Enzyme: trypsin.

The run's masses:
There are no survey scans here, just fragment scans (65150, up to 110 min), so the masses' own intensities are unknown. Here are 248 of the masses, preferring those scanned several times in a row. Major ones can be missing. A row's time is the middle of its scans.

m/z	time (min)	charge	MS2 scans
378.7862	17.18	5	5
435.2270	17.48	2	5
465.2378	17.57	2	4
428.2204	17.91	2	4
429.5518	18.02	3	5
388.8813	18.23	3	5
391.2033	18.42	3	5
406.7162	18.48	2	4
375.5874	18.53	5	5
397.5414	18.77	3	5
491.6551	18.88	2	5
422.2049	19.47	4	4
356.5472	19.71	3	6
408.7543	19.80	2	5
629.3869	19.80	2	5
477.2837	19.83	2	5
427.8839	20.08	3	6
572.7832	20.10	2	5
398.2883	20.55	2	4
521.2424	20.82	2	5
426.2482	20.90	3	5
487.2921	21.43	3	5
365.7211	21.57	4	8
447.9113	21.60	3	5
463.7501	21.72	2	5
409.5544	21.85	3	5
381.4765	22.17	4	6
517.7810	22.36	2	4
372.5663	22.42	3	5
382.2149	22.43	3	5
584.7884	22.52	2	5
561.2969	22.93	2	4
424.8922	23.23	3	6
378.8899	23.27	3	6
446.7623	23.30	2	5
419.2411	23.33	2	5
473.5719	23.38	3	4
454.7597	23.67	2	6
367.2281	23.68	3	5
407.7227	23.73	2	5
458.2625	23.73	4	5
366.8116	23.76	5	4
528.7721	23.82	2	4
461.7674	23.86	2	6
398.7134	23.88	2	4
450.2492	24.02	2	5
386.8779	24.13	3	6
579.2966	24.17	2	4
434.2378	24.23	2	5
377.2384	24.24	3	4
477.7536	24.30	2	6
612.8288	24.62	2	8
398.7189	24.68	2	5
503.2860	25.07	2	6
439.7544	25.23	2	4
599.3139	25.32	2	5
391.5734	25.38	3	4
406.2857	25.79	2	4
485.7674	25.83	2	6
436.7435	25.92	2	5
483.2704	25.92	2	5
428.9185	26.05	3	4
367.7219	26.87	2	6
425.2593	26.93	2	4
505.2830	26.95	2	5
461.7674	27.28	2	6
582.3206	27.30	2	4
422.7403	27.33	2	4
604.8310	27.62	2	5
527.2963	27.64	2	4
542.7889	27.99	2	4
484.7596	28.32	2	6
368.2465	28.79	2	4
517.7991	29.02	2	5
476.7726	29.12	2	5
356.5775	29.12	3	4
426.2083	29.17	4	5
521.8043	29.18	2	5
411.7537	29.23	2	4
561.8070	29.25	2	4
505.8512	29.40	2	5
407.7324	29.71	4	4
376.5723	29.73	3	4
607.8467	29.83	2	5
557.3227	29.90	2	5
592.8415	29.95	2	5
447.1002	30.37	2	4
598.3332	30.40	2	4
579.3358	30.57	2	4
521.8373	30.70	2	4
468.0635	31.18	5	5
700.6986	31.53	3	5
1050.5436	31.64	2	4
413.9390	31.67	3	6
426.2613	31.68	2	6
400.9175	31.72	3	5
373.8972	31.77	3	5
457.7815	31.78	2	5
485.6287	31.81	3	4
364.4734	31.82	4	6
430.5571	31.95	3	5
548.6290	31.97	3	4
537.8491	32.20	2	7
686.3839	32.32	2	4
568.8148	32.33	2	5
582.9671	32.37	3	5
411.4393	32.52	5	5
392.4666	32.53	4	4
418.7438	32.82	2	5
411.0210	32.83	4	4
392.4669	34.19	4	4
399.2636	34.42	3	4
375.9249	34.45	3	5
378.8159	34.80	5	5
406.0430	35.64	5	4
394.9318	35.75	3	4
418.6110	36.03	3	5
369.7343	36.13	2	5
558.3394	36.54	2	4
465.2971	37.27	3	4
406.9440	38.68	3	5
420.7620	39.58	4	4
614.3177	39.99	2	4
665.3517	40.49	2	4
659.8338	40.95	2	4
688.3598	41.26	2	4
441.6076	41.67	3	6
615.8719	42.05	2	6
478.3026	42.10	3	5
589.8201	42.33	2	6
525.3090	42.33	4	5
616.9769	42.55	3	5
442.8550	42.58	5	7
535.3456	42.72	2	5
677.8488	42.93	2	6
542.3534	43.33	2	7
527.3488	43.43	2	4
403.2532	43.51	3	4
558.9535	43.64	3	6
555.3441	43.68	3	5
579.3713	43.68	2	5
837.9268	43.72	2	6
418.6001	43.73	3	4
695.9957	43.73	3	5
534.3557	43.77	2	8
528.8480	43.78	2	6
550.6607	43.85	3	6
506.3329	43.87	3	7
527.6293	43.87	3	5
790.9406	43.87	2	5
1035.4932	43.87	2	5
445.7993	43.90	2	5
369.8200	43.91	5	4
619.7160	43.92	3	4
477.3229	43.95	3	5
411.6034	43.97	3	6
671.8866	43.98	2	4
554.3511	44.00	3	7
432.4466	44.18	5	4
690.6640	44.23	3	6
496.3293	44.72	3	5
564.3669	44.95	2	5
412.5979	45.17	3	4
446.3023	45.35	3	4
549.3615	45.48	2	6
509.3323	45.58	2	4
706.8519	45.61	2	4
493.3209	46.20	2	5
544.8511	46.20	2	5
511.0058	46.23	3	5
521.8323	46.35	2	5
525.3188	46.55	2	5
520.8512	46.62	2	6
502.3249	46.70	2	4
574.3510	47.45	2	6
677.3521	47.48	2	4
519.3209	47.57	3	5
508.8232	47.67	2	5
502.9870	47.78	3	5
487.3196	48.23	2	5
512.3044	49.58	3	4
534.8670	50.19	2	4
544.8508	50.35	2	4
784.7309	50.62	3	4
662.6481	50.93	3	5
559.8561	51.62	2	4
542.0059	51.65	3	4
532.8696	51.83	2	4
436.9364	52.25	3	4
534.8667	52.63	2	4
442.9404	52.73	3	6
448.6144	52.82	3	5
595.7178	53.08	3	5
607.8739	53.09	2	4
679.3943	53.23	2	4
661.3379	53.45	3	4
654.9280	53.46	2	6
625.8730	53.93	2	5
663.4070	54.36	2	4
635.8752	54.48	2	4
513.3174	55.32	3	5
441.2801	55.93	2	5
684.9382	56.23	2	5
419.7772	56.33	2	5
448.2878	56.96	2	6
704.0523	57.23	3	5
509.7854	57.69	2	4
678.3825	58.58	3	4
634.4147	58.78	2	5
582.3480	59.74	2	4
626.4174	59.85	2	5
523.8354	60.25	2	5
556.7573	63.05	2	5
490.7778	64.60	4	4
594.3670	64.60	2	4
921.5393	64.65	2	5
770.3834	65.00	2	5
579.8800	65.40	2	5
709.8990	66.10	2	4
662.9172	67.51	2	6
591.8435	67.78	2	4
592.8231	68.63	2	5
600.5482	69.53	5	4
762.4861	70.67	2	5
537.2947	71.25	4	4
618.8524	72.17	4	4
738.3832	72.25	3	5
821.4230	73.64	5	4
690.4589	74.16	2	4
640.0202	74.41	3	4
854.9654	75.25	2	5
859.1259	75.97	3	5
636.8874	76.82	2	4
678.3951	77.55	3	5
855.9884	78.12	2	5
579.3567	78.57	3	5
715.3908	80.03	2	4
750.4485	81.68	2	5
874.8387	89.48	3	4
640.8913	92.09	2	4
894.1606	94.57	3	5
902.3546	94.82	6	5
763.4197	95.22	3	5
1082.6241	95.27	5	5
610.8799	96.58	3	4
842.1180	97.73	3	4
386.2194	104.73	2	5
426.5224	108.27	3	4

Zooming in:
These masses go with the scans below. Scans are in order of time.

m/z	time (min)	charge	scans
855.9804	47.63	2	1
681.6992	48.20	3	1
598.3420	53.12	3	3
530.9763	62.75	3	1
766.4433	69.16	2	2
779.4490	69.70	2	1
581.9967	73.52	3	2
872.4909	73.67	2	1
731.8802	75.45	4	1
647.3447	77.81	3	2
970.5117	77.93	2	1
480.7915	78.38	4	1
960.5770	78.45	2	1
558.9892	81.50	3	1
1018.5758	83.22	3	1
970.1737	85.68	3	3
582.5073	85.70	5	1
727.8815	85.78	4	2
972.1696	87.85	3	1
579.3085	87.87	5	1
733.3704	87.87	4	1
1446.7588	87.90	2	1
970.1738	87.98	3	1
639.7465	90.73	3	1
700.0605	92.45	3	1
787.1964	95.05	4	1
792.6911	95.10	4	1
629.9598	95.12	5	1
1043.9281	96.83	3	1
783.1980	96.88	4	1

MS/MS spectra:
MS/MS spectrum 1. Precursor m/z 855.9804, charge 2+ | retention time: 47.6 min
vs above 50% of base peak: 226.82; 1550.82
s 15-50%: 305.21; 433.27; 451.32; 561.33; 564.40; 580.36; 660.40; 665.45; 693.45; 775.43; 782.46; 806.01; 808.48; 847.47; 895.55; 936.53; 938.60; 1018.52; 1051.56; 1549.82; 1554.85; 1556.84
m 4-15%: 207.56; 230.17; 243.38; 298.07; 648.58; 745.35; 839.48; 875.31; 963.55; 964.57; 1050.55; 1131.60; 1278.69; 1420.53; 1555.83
Shortlist:
* (tmtpro)-QQVDQDLK(tmtpro)E, confident
Interpreted peaks:
  580.36 y2
  693.45 y3
  808.48 y4
  936.53 y5
  1051.56 y6
  1278.69 y8
  433.27 b1
  561.33 b2
  660.40 b3
  775.43 b4
  1018.52 b6
  1131.60 b7
  782.46 b8++
  847.47 parent-NH3++
  305.21 intact tag

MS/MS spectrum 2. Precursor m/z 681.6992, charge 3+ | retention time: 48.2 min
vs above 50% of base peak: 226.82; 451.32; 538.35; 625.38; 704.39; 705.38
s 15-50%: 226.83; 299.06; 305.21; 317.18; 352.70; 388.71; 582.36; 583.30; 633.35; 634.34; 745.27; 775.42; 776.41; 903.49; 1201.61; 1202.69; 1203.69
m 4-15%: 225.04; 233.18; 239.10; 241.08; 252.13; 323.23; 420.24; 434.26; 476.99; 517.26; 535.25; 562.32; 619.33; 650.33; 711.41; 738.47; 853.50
Shortlist:
* (tmtpro)-EQAAAQESAN(deam)LSSK(tmtpro), fairly confident
Interpreted peaks:
  451.32 y1
  538.35 y2
  625.38 y3
  738.47 y4
  853.50 y5
  434.26 b1
  562.32 b2
  633.35 b3
  704.39 b4
  775.42 b5
  903.49 b6
  305.21 intact tag

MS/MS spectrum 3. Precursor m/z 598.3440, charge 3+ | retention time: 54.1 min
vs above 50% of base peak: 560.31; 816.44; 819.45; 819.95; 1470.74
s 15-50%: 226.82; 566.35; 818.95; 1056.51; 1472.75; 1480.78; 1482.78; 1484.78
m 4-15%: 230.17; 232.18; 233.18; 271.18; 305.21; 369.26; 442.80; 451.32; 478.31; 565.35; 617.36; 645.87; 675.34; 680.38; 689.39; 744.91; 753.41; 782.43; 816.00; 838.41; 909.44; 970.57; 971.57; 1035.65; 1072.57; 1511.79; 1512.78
Shortlist:
* (tmtpro)-K(tmtpro)FAYDGSQLR, confident
Interpreted peaks:
  560.31 y5
  675.34 y6
  838.41 y7
  909.44 y8
  1056.51 y9
  369.26 b1++
  442.80 b2++
  478.31 b3++
  617.36 b5++
  645.87 b6++
  689.39 b7++
  753.41 b8++
  271.18 y2-NH3
  680.38 b7-H2O++
  744.91 b8-NH3++
  305.21 intact tag

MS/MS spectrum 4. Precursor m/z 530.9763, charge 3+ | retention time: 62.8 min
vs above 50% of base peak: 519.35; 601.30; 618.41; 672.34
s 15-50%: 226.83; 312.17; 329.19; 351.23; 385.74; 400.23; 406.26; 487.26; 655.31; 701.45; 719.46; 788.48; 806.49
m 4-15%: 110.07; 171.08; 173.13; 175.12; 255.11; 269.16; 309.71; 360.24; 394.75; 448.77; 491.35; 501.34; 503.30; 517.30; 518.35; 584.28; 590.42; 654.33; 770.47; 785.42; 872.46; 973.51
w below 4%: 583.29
Shortlist:
* (tmtpro)-TLVTSIANSAPGR, confident
Interpreted peaks:
  175.12 y1
  329.19 y3
  400.23 y4
  487.26 y5
  601.30 y6
  672.34 y7
  785.42 y8
  872.46 y9
  973.51 y10
  406.26 b1
  519.35 b2
  618.41 b3
  719.46 b4
  806.49 b5
  312.17 y3-NH3
  583.29 y6-H2O
  584.28 y6-NH3
  654.33 y7-H2O
  655.31 y7-NH3
  501.34 b2-H2O
  701.45 b4-H2O
  788.48 b5-H2O
  491.35 a2
  590.42 a3

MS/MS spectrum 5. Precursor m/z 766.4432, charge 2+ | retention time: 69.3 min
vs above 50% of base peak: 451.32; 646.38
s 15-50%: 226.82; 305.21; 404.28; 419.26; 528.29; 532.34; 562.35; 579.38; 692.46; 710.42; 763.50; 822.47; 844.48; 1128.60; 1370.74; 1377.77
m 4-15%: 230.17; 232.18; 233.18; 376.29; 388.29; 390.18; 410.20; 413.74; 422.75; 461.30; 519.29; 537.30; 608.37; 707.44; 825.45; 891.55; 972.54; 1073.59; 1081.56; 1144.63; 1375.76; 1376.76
Shortlist:
* (tmtpro)-VGFVDMQK(tmtpro), confident
Interpreted peaks:
  451.32 y1
  579.38 y2
  710.42 y3
  825.45 y4
  1128.60 y7
  404.28 b1
  461.30 b2
  608.37 b3
  707.44 b4
  822.47 b5
  1081.56 b7
  562.35 y2-NH3
  376.29 a1
  305.21 intact tag

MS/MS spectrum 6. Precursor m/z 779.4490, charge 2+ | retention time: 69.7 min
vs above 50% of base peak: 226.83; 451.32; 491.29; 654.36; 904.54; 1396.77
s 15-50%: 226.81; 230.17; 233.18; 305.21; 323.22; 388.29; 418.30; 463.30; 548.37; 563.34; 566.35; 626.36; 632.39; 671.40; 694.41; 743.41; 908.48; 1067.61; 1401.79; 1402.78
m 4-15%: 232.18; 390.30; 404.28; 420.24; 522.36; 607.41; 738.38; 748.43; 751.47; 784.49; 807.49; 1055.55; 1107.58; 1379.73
Shortlist:
* (tmtpro)-WYPIQDK(tmtpro), confident
Interpreted peaks:
  451.32 y1
  566.35 y2
  694.41 y3
  807.49 y4
  904.54 y5
  1067.61 y6
  491.29 b1
  654.36 b2
  1107.58 b6
  463.30 a1
  626.36 a2
  305.21 intact tag

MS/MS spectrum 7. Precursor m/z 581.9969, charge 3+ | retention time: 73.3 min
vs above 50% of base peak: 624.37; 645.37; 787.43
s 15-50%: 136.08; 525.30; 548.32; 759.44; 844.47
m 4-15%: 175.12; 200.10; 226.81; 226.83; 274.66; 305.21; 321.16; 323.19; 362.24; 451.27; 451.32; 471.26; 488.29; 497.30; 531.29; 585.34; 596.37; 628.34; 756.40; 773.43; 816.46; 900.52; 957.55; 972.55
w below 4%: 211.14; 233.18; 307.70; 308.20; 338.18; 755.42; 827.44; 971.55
Shortlist:
* (tmtpro)-GYVYIAQPPLYR, confident
Interpreted peaks:
  175.12 y1
  338.18 y2
  451.27 y3
  548.32 y4
  274.66 y4++
  645.37 y5
  323.19 y5++
  773.43 y6
  844.47 y7
  957.55 y8
  362.24 b1
  525.30 b2
  624.37 b3
  787.43 b4
  900.52 b5
  971.55 b6
  321.16 y2-NH3
  531.29 y4-NH3
  628.34 y5-NH3
  756.40 y6-NH3
  827.44 y7-NH3
  497.30 a2
  596.37 a3
  759.44 a4
  200.10 int. AQ
  211.14 int. PL
  308.20 int. PPL
  471.26 int. PPLY
  136.08 immonium Y
  305.21 intact tag
  972.55 b6 M+1

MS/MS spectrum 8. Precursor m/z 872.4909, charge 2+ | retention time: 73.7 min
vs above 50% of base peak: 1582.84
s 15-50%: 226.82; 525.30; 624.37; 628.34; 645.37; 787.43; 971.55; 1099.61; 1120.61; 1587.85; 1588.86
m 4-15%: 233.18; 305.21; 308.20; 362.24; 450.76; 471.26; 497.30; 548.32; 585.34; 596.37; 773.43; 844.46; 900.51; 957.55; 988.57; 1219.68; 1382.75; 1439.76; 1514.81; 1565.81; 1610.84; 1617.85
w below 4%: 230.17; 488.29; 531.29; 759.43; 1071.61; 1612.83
The same neutral mass as scan 7, at another charge and at about the same time. Shared peaks include that scan's b4, b5, b6, y4, y5, y6, y7 and y8.
Shortlist:
* (tmtpro)-GYVYIAQPPLYR, confident
Interpreted peaks:
  548.32 y4
  645.37 y5
  773.43 y6
  844.46 y7
  957.55 y8
  1120.61 y9
  1219.68 y10
  1382.75 y11
  362.24 b1
  525.30 b2
  624.37 b3
  787.43 b4
  900.51 b5
  971.55 b6
  1099.61 b7
  531.29 y4-NH3
  628.34 y5-NH3
  497.30 a2
  596.37 a3
  759.43 a4
  1071.61 a7
  308.20 int. PPL
  471.26 int. PPLY
  305.21 intact tag

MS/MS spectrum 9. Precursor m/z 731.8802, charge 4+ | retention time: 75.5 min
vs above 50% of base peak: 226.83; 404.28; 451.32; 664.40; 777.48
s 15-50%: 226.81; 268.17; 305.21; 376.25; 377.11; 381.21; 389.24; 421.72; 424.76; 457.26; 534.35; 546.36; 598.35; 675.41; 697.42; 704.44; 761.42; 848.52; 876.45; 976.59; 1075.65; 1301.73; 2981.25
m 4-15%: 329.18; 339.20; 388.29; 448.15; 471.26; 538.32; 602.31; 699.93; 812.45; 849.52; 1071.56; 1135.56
Shortlist:
* (tmtpro)-VPYIAQVM(ox)NDAPAVASTDYM(ox)K(tmtpro), confident
Interpreted peaks:
  451.32 y1
  598.35 y2
  761.42 y3
  381.21 y3++
  876.45 y4
  1135.56 y7
  404.28 b1
  664.40 b3
  777.48 b4
  848.52 b5
  976.59 b6
  1075.65 b7
  534.35 y2-CH4SO
  697.42 y3-CH4SO
  812.45 y4-CH4SO
  1071.56 y7-CH4SO
  268.17 int. PAV
  339.20 int. APAV
  377.11 int. M(ox)ND
  448.15 int. M(ox)NDA
  305.21 intact tag

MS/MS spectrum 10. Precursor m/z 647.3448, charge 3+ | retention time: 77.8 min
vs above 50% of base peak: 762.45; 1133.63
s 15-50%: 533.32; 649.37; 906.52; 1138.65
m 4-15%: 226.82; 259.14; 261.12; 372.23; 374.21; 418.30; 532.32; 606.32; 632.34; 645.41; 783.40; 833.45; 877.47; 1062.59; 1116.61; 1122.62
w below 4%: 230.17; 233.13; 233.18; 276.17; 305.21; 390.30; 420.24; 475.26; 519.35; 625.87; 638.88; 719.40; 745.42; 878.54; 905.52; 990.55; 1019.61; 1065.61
Shortlist:
* (tmtpro)-DWLNPNLGYVTTSR, fairly confident
Interpreted peaks:
  783.40 y7
  420.24 b1
  606.32 b2
  719.40 b3
  833.45 b4
  305.21 intact tag
Probably mixed in: (tmtpro)-IDIPYITR/2 at m/z 647.89, with y2 276.17, b2 533.32, y5 649.37, y6 762.45, y7 877.47, b5 906.52, b6 1019.61

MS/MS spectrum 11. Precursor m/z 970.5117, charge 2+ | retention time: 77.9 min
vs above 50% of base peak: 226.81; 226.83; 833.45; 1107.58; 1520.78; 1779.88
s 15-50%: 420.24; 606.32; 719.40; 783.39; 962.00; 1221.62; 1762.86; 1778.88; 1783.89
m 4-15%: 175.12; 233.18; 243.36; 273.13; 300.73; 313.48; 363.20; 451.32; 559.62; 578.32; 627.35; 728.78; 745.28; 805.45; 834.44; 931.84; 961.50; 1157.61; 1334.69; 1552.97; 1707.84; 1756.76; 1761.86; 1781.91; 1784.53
Same neutral mass as scan 10, at another charge and at about the same time. Shared peaks include that scan's b1, b2, b3, b4 and y7.
Shortlist:
* (tmtpro)-DWLNPNLGYVTTSR, confident
Interpreted peaks:
  175.12 y1
  363.20 y3
  783.39 y7
  1107.58 y10
  1221.62 y11
  1520.78 y13
  420.24 b1
  606.32 b2
  719.40 b3
  833.45 b4
  578.32 a2
  805.45 a4
  961.50 parent-H2O++
  962.00 parent-NH3++

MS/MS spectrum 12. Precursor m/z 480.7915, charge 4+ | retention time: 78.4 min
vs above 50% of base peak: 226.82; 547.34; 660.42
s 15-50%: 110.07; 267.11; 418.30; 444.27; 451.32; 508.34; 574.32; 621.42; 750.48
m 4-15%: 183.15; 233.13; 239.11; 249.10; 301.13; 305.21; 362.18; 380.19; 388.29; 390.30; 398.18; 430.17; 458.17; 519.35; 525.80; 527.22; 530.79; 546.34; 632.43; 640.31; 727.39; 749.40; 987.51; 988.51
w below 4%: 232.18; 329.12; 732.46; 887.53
Shortlist:
* (tmtpro)-IELLPYHELGK(tmtpro), confident
Interpreted peaks:
  451.32 y1
  508.34 y2
  621.42 y3
  887.53 y5
  444.27 y5++
  525.80 y6++
  574.32 y7++
  418.30 b1
  547.34 b2
  660.42 b3
  732.46 y4-H2O
  390.30 a1
  519.35 a2
  632.43 a3
  239.11 int. HE-CO
  249.10 int. HE-H2O
  267.11 int. HE
  301.13 int. YH
  362.18 int. HEL-H2O
  380.19 int. HEL
  398.18 int. PYH
  430.17 int. YHE
  527.22 int. PYHE
  640.31 int. PYHEL
  110.07 immonium H
  305.21 intact tag

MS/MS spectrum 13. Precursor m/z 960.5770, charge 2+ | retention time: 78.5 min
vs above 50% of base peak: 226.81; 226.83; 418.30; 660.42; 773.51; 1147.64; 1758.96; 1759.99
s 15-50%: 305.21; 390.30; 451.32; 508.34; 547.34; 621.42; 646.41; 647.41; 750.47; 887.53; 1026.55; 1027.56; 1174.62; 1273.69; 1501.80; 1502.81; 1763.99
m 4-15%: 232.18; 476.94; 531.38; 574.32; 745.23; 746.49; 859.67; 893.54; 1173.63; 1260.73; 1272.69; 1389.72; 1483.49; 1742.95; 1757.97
Same neutral mass as scan 12, in a different charge state and at about the same time. The peaks in common include that scan's b1, b2, b3, y1, y2, y3, y5 and y7++.
Shortlist:
* (tmtpro)-IELLPYHELGK(tmtpro), confident
Interpreted peaks:
  451.32 y1
  508.34 y2
  621.42 y3
  750.47 y4
  887.53 y5
  1147.64 y7
  574.32 y7++
  1260.73 y8
  418.30 b1
  547.34 b2
  660.42 b3
  773.51 b4
  390.30 a1
  305.21 intact tag

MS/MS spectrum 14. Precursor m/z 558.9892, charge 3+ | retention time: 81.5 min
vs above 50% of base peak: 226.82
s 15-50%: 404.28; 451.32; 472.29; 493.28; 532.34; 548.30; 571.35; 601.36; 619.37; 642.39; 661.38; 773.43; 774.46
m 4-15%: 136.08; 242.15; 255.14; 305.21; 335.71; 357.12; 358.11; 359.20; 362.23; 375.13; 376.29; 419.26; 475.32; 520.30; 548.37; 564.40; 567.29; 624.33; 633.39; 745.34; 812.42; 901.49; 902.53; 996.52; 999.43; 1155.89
Shortlist:
* (tmtpro)-NEILQMAVLSPR, confident
Interpreted peaks:
  359.20 y3
  472.29 y4
  571.35 y5
  642.39 y6
  773.43 y7
  901.49 y8
  419.26 b1
  548.30 b2
  661.38 b3
  774.46 b4
  902.53 b5
  255.14 y2-NH3
  520.30 a2
  633.39 a3
  305.21 intact tag

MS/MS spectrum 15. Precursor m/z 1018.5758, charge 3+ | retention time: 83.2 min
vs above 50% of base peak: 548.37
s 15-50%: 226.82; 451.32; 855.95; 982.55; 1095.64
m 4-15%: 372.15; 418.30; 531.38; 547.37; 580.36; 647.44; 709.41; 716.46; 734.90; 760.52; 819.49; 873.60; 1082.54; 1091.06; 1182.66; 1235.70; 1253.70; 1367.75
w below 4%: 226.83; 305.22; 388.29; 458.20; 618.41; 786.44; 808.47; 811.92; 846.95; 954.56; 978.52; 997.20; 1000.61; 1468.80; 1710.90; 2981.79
Shortlist:
* (tmtpro)-IISSGGYISANTGNAVDANAILVPK(tmtpro), confident
Interpreted peaks:
  451.32 y1
  548.37 y2
  647.44 y3
  760.52 y4
  873.60 y5
  418.30 b1
  531.38 b2
  618.41 b3
  819.49 b6
  982.55 b7
  1095.64 b8
  1182.66 b9
  1253.70 b10
  1367.75 b11
  1468.80 b12
  1710.90 b15
  1235.70 b10-H2O
  954.56 a7
  372.15 int. DANA
  305.22 intact tag

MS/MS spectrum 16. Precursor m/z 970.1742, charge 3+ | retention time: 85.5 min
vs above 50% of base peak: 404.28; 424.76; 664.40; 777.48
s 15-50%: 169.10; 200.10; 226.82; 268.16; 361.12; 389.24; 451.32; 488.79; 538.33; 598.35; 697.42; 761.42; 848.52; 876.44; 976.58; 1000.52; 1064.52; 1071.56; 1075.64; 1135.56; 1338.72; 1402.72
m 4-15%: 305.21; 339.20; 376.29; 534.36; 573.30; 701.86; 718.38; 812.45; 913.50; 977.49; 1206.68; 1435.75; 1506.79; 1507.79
Relative to scan 9, this peptide measures about 15.99 Da lighter. Shared peaks include that scan's b5, b6, b7, y1, y2, y3, y4 and y7.
Shortlist:
* (tmtpro)-VPYIAQVMNDAPAVASTDYM(ox)K(tmtpro), confident
Interpreted peaks:
  451.32 y1
  598.35 y2
  761.42 y3
  876.44 y4
  977.49 y5
  1064.52 y6
  1135.56 y7
  1402.72 y10
  701.86 y10++
  404.28 b1
  664.40 b3
  777.48 b4
  848.52 b5
  976.58 b6
  1075.64 b7
  1206.68 b8
  1435.75 b10
  1506.79 b11
  534.36 y2-CH4SO
  697.42 y3-CH4SO
  812.45 y4-CH4SO
  913.50 y5-CH4SO
  1000.52 y6-CH4SO
  1071.56 y7-CH4SO
  1338.72 y10-CH4SO
  376.29 a1
  169.10 int. AP
  200.10 int. AQ
  268.16 int. PAV
  339.20 int. APAV
  361.12 int. MND
  573.30 int. PYIAQ
  305.21 intact tag
  1507.79 b11 M+1

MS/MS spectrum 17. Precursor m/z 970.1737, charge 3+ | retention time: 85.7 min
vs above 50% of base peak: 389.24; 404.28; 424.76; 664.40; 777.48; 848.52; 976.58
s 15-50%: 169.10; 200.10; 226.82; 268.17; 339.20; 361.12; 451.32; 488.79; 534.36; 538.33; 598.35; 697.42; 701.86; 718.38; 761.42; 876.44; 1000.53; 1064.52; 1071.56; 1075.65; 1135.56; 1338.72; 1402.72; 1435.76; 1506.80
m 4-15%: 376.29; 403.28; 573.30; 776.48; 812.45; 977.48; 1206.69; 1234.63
The same precursor as scan 16 and at about the same time. Recurring here: that scan's y2, y3, y4, y5, y6, y7, y10 and y10++.
Shortlist:
* (tmtpro)-VPYIAQVMNDAPAVASTDYM(ox)K(tmtpro), confident
Interpreted peaks:
  451.32 y1
  598.35 y2
  761.42 y3
  876.44 y4
  977.48 y5
  1064.52 y6
  1135.56 y7
  1234.63 y8
  1402.72 y10
  701.86 y10++
  404.28 b1
  664.40 b3
  777.48 b4
  848.52 b5
  976.58 b6
  1075.65 b7
  1206.69 b8
  1435.76 b10
  1506.80 b11
  534.36 y2-CH4SO
  697.42 y3-CH4SO
  812.45 y4-CH4SO
  1000.53 y6-CH4SO
  1071.56 y7-CH4SO
  1338.72 y10-CH4SO
  376.29 a1
  169.10 int. AP
  200.10 int. AQ
  268.17 int. PAV
  339.20 int. APAV
  361.12 int. MND
  573.30 int. PYIAQ

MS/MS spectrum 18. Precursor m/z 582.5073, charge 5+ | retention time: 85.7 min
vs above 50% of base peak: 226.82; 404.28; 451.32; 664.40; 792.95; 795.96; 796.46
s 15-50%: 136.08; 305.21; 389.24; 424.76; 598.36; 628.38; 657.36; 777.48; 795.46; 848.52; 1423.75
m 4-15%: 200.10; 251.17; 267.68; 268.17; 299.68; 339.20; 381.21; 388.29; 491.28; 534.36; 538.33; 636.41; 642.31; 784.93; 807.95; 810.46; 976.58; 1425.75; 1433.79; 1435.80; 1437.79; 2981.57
The same neutral mass as scan 16, in a different charge state and at about the same time. Shared peaks include that scan's b1, b3, b4, b5, b6, y1 and y2.
Shortlist:
* (tmtpro)-VPYIAQVMNDAPAVASTDYM(ox)K(tmtpro), fairly confident
Interpreted peaks:
  451.32 y1
  598.36 y2
  299.68 y2++
  381.21 y3++
  404.28 b1
  664.40 b3
  777.48 b4
  848.52 b5
  976.58 b6
  534.36 y2-CH4SO
  267.68 y2-CH4SO++
  636.41 a3
  268.17 int. PAV
  339.20 int. APAV
  136.08 immonium Y
  305.21 intact tag

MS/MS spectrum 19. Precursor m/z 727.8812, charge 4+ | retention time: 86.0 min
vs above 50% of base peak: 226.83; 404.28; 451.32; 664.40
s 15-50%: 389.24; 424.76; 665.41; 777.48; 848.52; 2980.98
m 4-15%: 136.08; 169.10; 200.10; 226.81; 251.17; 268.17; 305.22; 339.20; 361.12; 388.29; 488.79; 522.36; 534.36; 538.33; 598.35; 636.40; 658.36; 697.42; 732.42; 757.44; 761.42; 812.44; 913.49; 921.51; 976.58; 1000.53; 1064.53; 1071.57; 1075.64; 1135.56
Same neutral mass as scan 17, in a different charge state and at about the same time. The peaks in common include scan 17's b5, b6, b7, y1, y2, y3, y6 and y7.
Shortlist:
* (tmtpro)-VPYIAQVMNDAPAVASTDYM(ox)K(tmtpro), confident
Interpreted peaks:
  451.32 y1
  598.35 y2
  761.42 y3
  1064.53 y6
  1135.56 y7
  404.28 b1
  664.40 b3
  777.48 b4
  848.52 b5
  976.58 b6
  1075.64 b7
  534.36 y2-CH4SO
  697.42 y3-CH4SO
  812.44 y4-CH4SO
  913.49 y5-CH4SO
  1000.53 y6-CH4SO
  1071.57 y7-CH4SO
  636.40 a3
  169.10 int. AP
  200.10 int. AQ
  268.17 int. PAV
  339.20 int. APAV
  361.12 int. MND
  136.08 immonium Y
  305.22 intact tag

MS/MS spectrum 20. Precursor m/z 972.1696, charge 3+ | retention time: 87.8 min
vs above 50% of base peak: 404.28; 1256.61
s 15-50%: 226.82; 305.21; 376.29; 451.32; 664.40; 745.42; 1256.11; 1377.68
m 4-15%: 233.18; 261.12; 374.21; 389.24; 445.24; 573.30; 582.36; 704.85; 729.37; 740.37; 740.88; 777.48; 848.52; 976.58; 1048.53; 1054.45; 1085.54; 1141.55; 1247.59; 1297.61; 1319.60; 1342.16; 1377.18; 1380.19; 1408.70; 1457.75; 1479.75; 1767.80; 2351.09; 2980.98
Shortlist: no reliable match

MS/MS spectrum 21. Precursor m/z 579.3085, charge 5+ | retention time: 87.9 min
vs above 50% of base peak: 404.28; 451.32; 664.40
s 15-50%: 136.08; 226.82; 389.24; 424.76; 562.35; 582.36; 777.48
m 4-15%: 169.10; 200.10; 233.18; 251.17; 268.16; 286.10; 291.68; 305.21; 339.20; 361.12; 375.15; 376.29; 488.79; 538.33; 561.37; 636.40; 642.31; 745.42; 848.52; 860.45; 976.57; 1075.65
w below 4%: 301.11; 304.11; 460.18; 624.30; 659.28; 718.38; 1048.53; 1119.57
Relative to scan 19, the neutral mass is about 15.99 Da lighter. Shared peaks include that scan's b1, b3, b4, b5, b6, b7 and y1. Shifted by that mass: that scan's y2 to 582.36, y3 to 745.42, y6 to 1048.53, y7 to 1119.57.
Shortlist:
* (tmtpro)-VPYIAQVMNDAPAVASTDYMK(tmtpro), confident
Interpreted peaks:
  451.32 y1
  582.36 y2
  291.68 y2++
  745.42 y3
  860.45 y4
  1048.53 y6
  1119.57 y7
  404.28 b1
  664.40 b3
  777.48 b4
  848.52 b5
  976.57 b6
  1075.65 b7
  376.29 a1
  636.40 a3
  169.10 int. AP
  200.10 int. AQ
  268.16 int. PAV
  286.10 int. STD-H2O
  301.11 int. NDA
  304.11 int. STD
  339.20 int. APAV
  361.12 int. MND
  375.15 int. ASTD
  460.18 int. VMND
  136.08 immonium Y
  305.21 intact tag

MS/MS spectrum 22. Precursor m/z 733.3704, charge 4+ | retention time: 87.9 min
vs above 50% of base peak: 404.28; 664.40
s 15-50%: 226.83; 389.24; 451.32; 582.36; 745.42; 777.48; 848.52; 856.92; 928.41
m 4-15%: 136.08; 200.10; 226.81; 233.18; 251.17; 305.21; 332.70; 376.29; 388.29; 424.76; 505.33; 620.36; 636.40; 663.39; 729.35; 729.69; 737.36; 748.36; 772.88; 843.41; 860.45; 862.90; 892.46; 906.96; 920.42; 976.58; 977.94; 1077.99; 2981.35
Relative to scan 21, the neutral mass is about 37.95 Da heavier. The peaks in common include scan 21's b3, b4, b5, b6, y1, y2, y3 and y4.
Shortlist:
* (tmtpro)-VPYIAQVMNDAPAVASTDYMK(tmtpro) plus a calcium ion in place of two protons (+37.947 Da), site not determined, fairly confident
Interpreted peaks:
  451.32 y1
  582.36 y2
  745.42 y3
  860.45 y4
  862.90 y13++
  928.41 y14++
  977.94 y15++
  404.28 b1
  664.40 b3
  777.48 b4
  848.52 b5
  976.58 b6
  843.41 y4-NH3
  376.29 a1
  636.40 a3
  200.10 int. AQ
  136.08 immonium Y
  305.21 intact tag

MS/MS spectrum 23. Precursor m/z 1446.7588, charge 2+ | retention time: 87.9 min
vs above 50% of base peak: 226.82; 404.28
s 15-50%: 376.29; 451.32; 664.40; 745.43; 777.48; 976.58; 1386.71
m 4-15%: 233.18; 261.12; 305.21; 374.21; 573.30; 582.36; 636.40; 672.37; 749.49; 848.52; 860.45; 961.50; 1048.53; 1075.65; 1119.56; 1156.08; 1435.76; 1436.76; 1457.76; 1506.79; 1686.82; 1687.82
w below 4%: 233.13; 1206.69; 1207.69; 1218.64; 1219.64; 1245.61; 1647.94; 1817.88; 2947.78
The same neutral mass as scan 21, at another charge and at about the same time. Recurring here: scan 21's b6, b7, y1, y2, y3, y4, y6 and y7.
Shortlist:
* (tmtpro)-VPYIAQVMNDAPAVASTDYMK(tmtpro), confident
Interpreted peaks:
  451.32 y1
  582.36 y2
  745.43 y3
  860.45 y4
  961.50 y5
  1048.53 y6
  1119.56 y7
  1218.64 y8
  1386.71 y10
  1457.76 y11
  1686.82 y13
  1817.88 y14
  404.28 b1
  664.40 b3
  777.48 b4
  848.52 b5
  976.58 b6
  1075.65 b7
  1206.69 b8
  1435.76 b10
  1506.79 b11
  376.29 a1
  636.40 a3
  749.49 a4
  233.13 int. PY-CO
  261.12 int. PY
  374.21 int. PYI
  573.30 int. PYIAQ
  672.37 int. PYIAQV
  305.21 intact tag
  1207.69 b8 M+1
  1219.64 y8 M+1
  1436.76 b10 M+1
  1687.82 y13 M+1

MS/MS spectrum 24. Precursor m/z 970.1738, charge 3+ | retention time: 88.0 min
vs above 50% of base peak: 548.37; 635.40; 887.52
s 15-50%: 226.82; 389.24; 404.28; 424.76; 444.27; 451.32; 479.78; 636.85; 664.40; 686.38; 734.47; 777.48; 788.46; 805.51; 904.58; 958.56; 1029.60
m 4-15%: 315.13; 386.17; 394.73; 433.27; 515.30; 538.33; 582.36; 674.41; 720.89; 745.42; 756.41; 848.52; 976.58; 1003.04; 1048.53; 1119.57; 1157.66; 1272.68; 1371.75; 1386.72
Same precursor as scan 17, but 2 min later. A modification may sit on another residue here, which would move the fragments between the two sites. Shared peaks include scan 17's b1, b3, b4, b5, b6 and y1.
Shortlist:
* (tmtpro)-VPYIAQVM(ox)NDAPAVASTDYMK(tmtpro), confident
Interpreted peaks:
  451.32 y1
  582.36 y2
  745.42 y3
  1048.53 y6
  1119.57 y7
  1386.72 y10
  404.28 b1
  664.40 b3
  777.48 b4
  848.52 b5
  976.58 b6
  958.56 b6-H2O
Probably mixed in: (tmtpro)-QLQNVAAQDVSAFSQIVAVSPK(tmtpro)/3 at m/z 970.22, with y2 548.37, y3 635.40, b3 674.41, y4 734.47, b4 788.46, y5 805.51, b5 887.52, y6 904.58, b7 1029.60, b8 1157.66, b9 1272.68, b10 1371.75

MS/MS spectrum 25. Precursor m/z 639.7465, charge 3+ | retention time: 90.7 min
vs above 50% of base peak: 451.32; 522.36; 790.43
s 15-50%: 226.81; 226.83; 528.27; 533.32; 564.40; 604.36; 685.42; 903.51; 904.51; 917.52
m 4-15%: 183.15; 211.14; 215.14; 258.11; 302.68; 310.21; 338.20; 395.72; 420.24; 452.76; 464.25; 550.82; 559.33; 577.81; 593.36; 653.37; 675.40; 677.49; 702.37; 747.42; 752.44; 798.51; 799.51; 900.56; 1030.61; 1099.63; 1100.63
Shortlist:
* (tmtpro)-IAEQ(deam)IGLPIIIK(tmtpro), fairly confident
Interpreted peaks:
  451.32 y1
  564.40 y2
  677.49 y3
  747.42 b4
  917.52 b6
  1030.61 b7

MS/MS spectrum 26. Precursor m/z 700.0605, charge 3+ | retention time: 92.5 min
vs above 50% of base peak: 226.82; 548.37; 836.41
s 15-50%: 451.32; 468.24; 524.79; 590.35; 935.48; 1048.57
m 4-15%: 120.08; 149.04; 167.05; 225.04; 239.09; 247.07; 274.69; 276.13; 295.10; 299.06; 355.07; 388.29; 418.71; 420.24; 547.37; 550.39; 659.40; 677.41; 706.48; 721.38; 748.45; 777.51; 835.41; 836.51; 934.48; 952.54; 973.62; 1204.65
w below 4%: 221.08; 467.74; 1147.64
Shortlist: unassigned

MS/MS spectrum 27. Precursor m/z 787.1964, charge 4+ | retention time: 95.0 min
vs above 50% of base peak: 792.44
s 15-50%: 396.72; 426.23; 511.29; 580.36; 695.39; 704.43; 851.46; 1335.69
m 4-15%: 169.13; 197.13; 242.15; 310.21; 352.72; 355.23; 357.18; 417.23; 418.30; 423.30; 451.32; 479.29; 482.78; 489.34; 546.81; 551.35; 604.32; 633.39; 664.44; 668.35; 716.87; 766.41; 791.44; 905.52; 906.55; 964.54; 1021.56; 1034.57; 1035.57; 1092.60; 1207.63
Shortlist:
* (tmtpro)-IASGAM(ox)LGADQPVILQLLEIPDEK(tmtpro), confident
Interpreted peaks:
  451.32 y1
  580.36 y2
  695.39 y3
  792.44 y4
  396.72 y4++
  905.52 y5
  1034.57 y6
  418.30 b1
  489.34 b2
  633.39 b4
  704.43 b5
  851.46 b6
  964.54 b7
  1021.56 b8
  1092.60 b9
  1207.63 b10
  1335.69 b11
  169.13 int. PV-CO
  197.13 int. PV
  242.15 int. LQ
  310.21 int. PVI
  355.23 int. ILQ
  357.18 int. LGAD
  423.30 int. PVIL
  551.35 int. PVILQ
  664.44 int. PVILQL
  1035.57 y6 M+1

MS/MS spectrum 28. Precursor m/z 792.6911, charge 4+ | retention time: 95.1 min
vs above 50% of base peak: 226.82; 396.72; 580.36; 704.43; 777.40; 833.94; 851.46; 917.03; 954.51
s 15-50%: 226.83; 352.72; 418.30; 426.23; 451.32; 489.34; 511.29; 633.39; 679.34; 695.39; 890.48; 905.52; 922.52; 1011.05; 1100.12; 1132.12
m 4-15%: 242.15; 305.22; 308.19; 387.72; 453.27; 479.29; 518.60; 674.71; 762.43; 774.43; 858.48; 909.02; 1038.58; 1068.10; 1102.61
Shortlist: not identified

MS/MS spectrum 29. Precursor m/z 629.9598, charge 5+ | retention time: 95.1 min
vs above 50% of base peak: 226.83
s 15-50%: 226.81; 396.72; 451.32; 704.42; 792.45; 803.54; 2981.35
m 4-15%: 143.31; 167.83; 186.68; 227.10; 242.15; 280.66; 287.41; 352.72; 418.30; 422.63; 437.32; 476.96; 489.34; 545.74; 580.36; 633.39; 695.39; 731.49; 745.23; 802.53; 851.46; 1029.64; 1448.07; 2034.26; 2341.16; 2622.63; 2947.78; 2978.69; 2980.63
The same neutral mass as scan 27, in a different charge state and at about the same time. Shared peaks include scan 27's b4, b5, b6, y1, y2, y3, y4 and y4++.
Shortlist:
* (tmtpro)-IASGAM(ox)LGADQPVILQLLEIPDEK(tmtpro), fairly confident
Interpreted peaks:
  451.32 y1
  580.36 y2
  695.39 y3
  792.45 y4
  396.72 y4++
  418.30 b1
  489.34 b2
  633.39 b4
  704.42 b5
  851.46 b6
  242.15 int. LGA

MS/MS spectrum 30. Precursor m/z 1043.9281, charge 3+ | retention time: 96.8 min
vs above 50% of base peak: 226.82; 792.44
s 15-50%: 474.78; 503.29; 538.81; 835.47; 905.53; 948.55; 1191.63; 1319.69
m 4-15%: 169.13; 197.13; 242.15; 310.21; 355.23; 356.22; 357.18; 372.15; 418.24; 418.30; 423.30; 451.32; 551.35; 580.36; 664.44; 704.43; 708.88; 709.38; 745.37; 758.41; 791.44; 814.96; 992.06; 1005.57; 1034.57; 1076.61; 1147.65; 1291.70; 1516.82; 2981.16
Compared with scan 27, the neutral mass is about 15.99 Da lighter. Recurring here: scan 27's b1, b5, y1, y2, y4, y5 and y6. Shifted by that mass: scan 27's b6 to 835.47, b7 to 948.55, b8 to 1005.57, b9 to 1076.61, b10 to 1191.63.
Shortlist:
* (tmtpro)-IASGAMLGADQPVILQLLEIPDEK(tmtpro), confident
Interpreted peaks:
  451.32 y1
  580.36 y2
  792.44 y4
  905.53 y5
  1034.57 y6
  1147.65 y7
  418.30 b1
  704.43 b5
  835.47 b6
  948.55 b7
  1005.57 b8
  1076.61 b9
  1191.63 b10
  1319.69 b11
  1291.70 a11
  169.13 int. PV-CO
  197.13 int. PV
  242.15 int. LQ
  310.21 int. PVI
  355.23 int. ILQ
  356.22 int. LLE
  357.18 int. LGAD
  372.15 int. GADQ
  423.30 int. PVIL
  551.35 int. PVILQ
  664.44 int. PVILQL

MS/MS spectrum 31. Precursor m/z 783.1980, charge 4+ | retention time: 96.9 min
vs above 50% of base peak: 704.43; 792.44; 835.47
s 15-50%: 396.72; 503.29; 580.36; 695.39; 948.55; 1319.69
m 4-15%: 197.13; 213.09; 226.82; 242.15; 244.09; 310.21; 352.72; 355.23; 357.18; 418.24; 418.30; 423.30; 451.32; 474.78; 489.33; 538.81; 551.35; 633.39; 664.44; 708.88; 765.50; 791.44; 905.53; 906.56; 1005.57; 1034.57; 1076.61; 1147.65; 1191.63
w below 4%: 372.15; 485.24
Same neutral mass as scan 30, in a different charge state and at about the same time. Recurring here: that scan's b10, b11, y1, y2, y4, y5, y6 and y7.
Shortlist:
* (tmtpro)-IASGAMLGADQPVILQLLEIPDEK(tmtpro), confident
Interpreted peaks:
  451.32 y1
  580.36 y2
  695.39 y3
  792.44 y4
  396.72 y4++
  905.53 y5
  1034.57 y6
  1147.65 y7
  418.30 b1
  489.33 b2
  633.39 b4
  704.43 b5
  835.47 b6
  948.55 b7
  1005.57 b8
  1076.61 b9
  1191.63 b10
  1319.69 b11
  197.13 int. PV
  213.09 int. PD
  242.15 int. LQ
  244.09 int. DQ
  310.21 int. PVI
  355.23 int. ILQ
  357.18 int. LGAD
  372.15 int. GADQ
  423.30 int. PVIL
  551.35 int. PVILQ
  664.44 int. PVILQL

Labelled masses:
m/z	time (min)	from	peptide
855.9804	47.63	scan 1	(tmtpro)-QQVDQDLK(tmtpro)E
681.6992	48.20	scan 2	(tmtpro)-EQAAAQESAN(deam)LSSK(tmtpro)
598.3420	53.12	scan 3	(tmtpro)-K(tmtpro)FAYDGSQLR
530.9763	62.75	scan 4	(tmtpro)-TLVTSIANSAPGR
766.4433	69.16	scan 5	(tmtpro)-VGFVDMQK(tmtpro)
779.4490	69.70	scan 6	(tmtpro)-WYPIQDK(tmtpro)
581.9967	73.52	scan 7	(tmtpro)-GYVYIAQPPLYR
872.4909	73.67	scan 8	(tmtpro)-GYVYIAQPPLYR
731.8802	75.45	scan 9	(tmtpro)-VPYIAQVM(ox)NDAPAVASTDYM(ox)K(tmtpro)
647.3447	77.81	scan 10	(tmtpro)-DWLNPNLGYVTTSR
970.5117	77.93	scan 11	(tmtpro)-DWLNPNLGYVTTSR
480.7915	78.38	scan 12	(tmtpro)-IELLPYHELGK(tmtpro)
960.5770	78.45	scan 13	(tmtpro)-IELLPYHELGK(tmtpro)
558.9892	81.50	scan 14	(tmtpro)-NEILQMAVLSPR
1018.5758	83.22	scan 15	(tmtpro)-IISSGGYISANTGNAVDANAILVPK(tmtpro)
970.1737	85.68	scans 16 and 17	(tmtpro)-VPYIAQVMNDAPAVASTDYM(ox)K(tmtpro)
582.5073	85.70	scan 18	(tmtpro)-VPYIAQVMNDAPAVASTDYM(ox)K(tmtpro)
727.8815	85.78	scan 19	(tmtpro)-VPYIAQVMNDAPAVASTDYM(ox)K(tmtpro)
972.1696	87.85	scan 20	unassigned
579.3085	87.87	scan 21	(tmtpro)-VPYIAQVMNDAPAVASTDYMK(tmtpro)
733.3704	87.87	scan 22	(tmtpro)-VPYIAQVMNDAPAVASTDYMK(tmtpro) with a calcium ion in place of two protons (+37.947 Da); the site is not settled
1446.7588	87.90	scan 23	(tmtpro)-VPYIAQVMNDAPAVASTDYMK(tmtpro)
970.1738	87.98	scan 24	(tmtpro)-VPYIAQVM(ox)NDAPAVASTDYMK(tmtpro)
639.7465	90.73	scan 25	(tmtpro)-IAEQ(deam)IGLPIIIK(tmtpro)
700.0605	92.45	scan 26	unassigned
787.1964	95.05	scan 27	(tmtpro)-IASGAM(ox)LGADQPVILQLLEIPDEK(tmtpro)
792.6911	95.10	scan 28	unassigned
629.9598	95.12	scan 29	(tmtpro)-IASGAM(ox)LGADQPVILQLLEIPDEK(tmtpro)
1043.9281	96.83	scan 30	(tmtpro)-IASGAMLGADQPVILQLLEIPDEK(tmtpro)
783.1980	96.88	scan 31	(tmtpro)-IASGAMLGADQPVILQLLEIPDEK(tmtpro)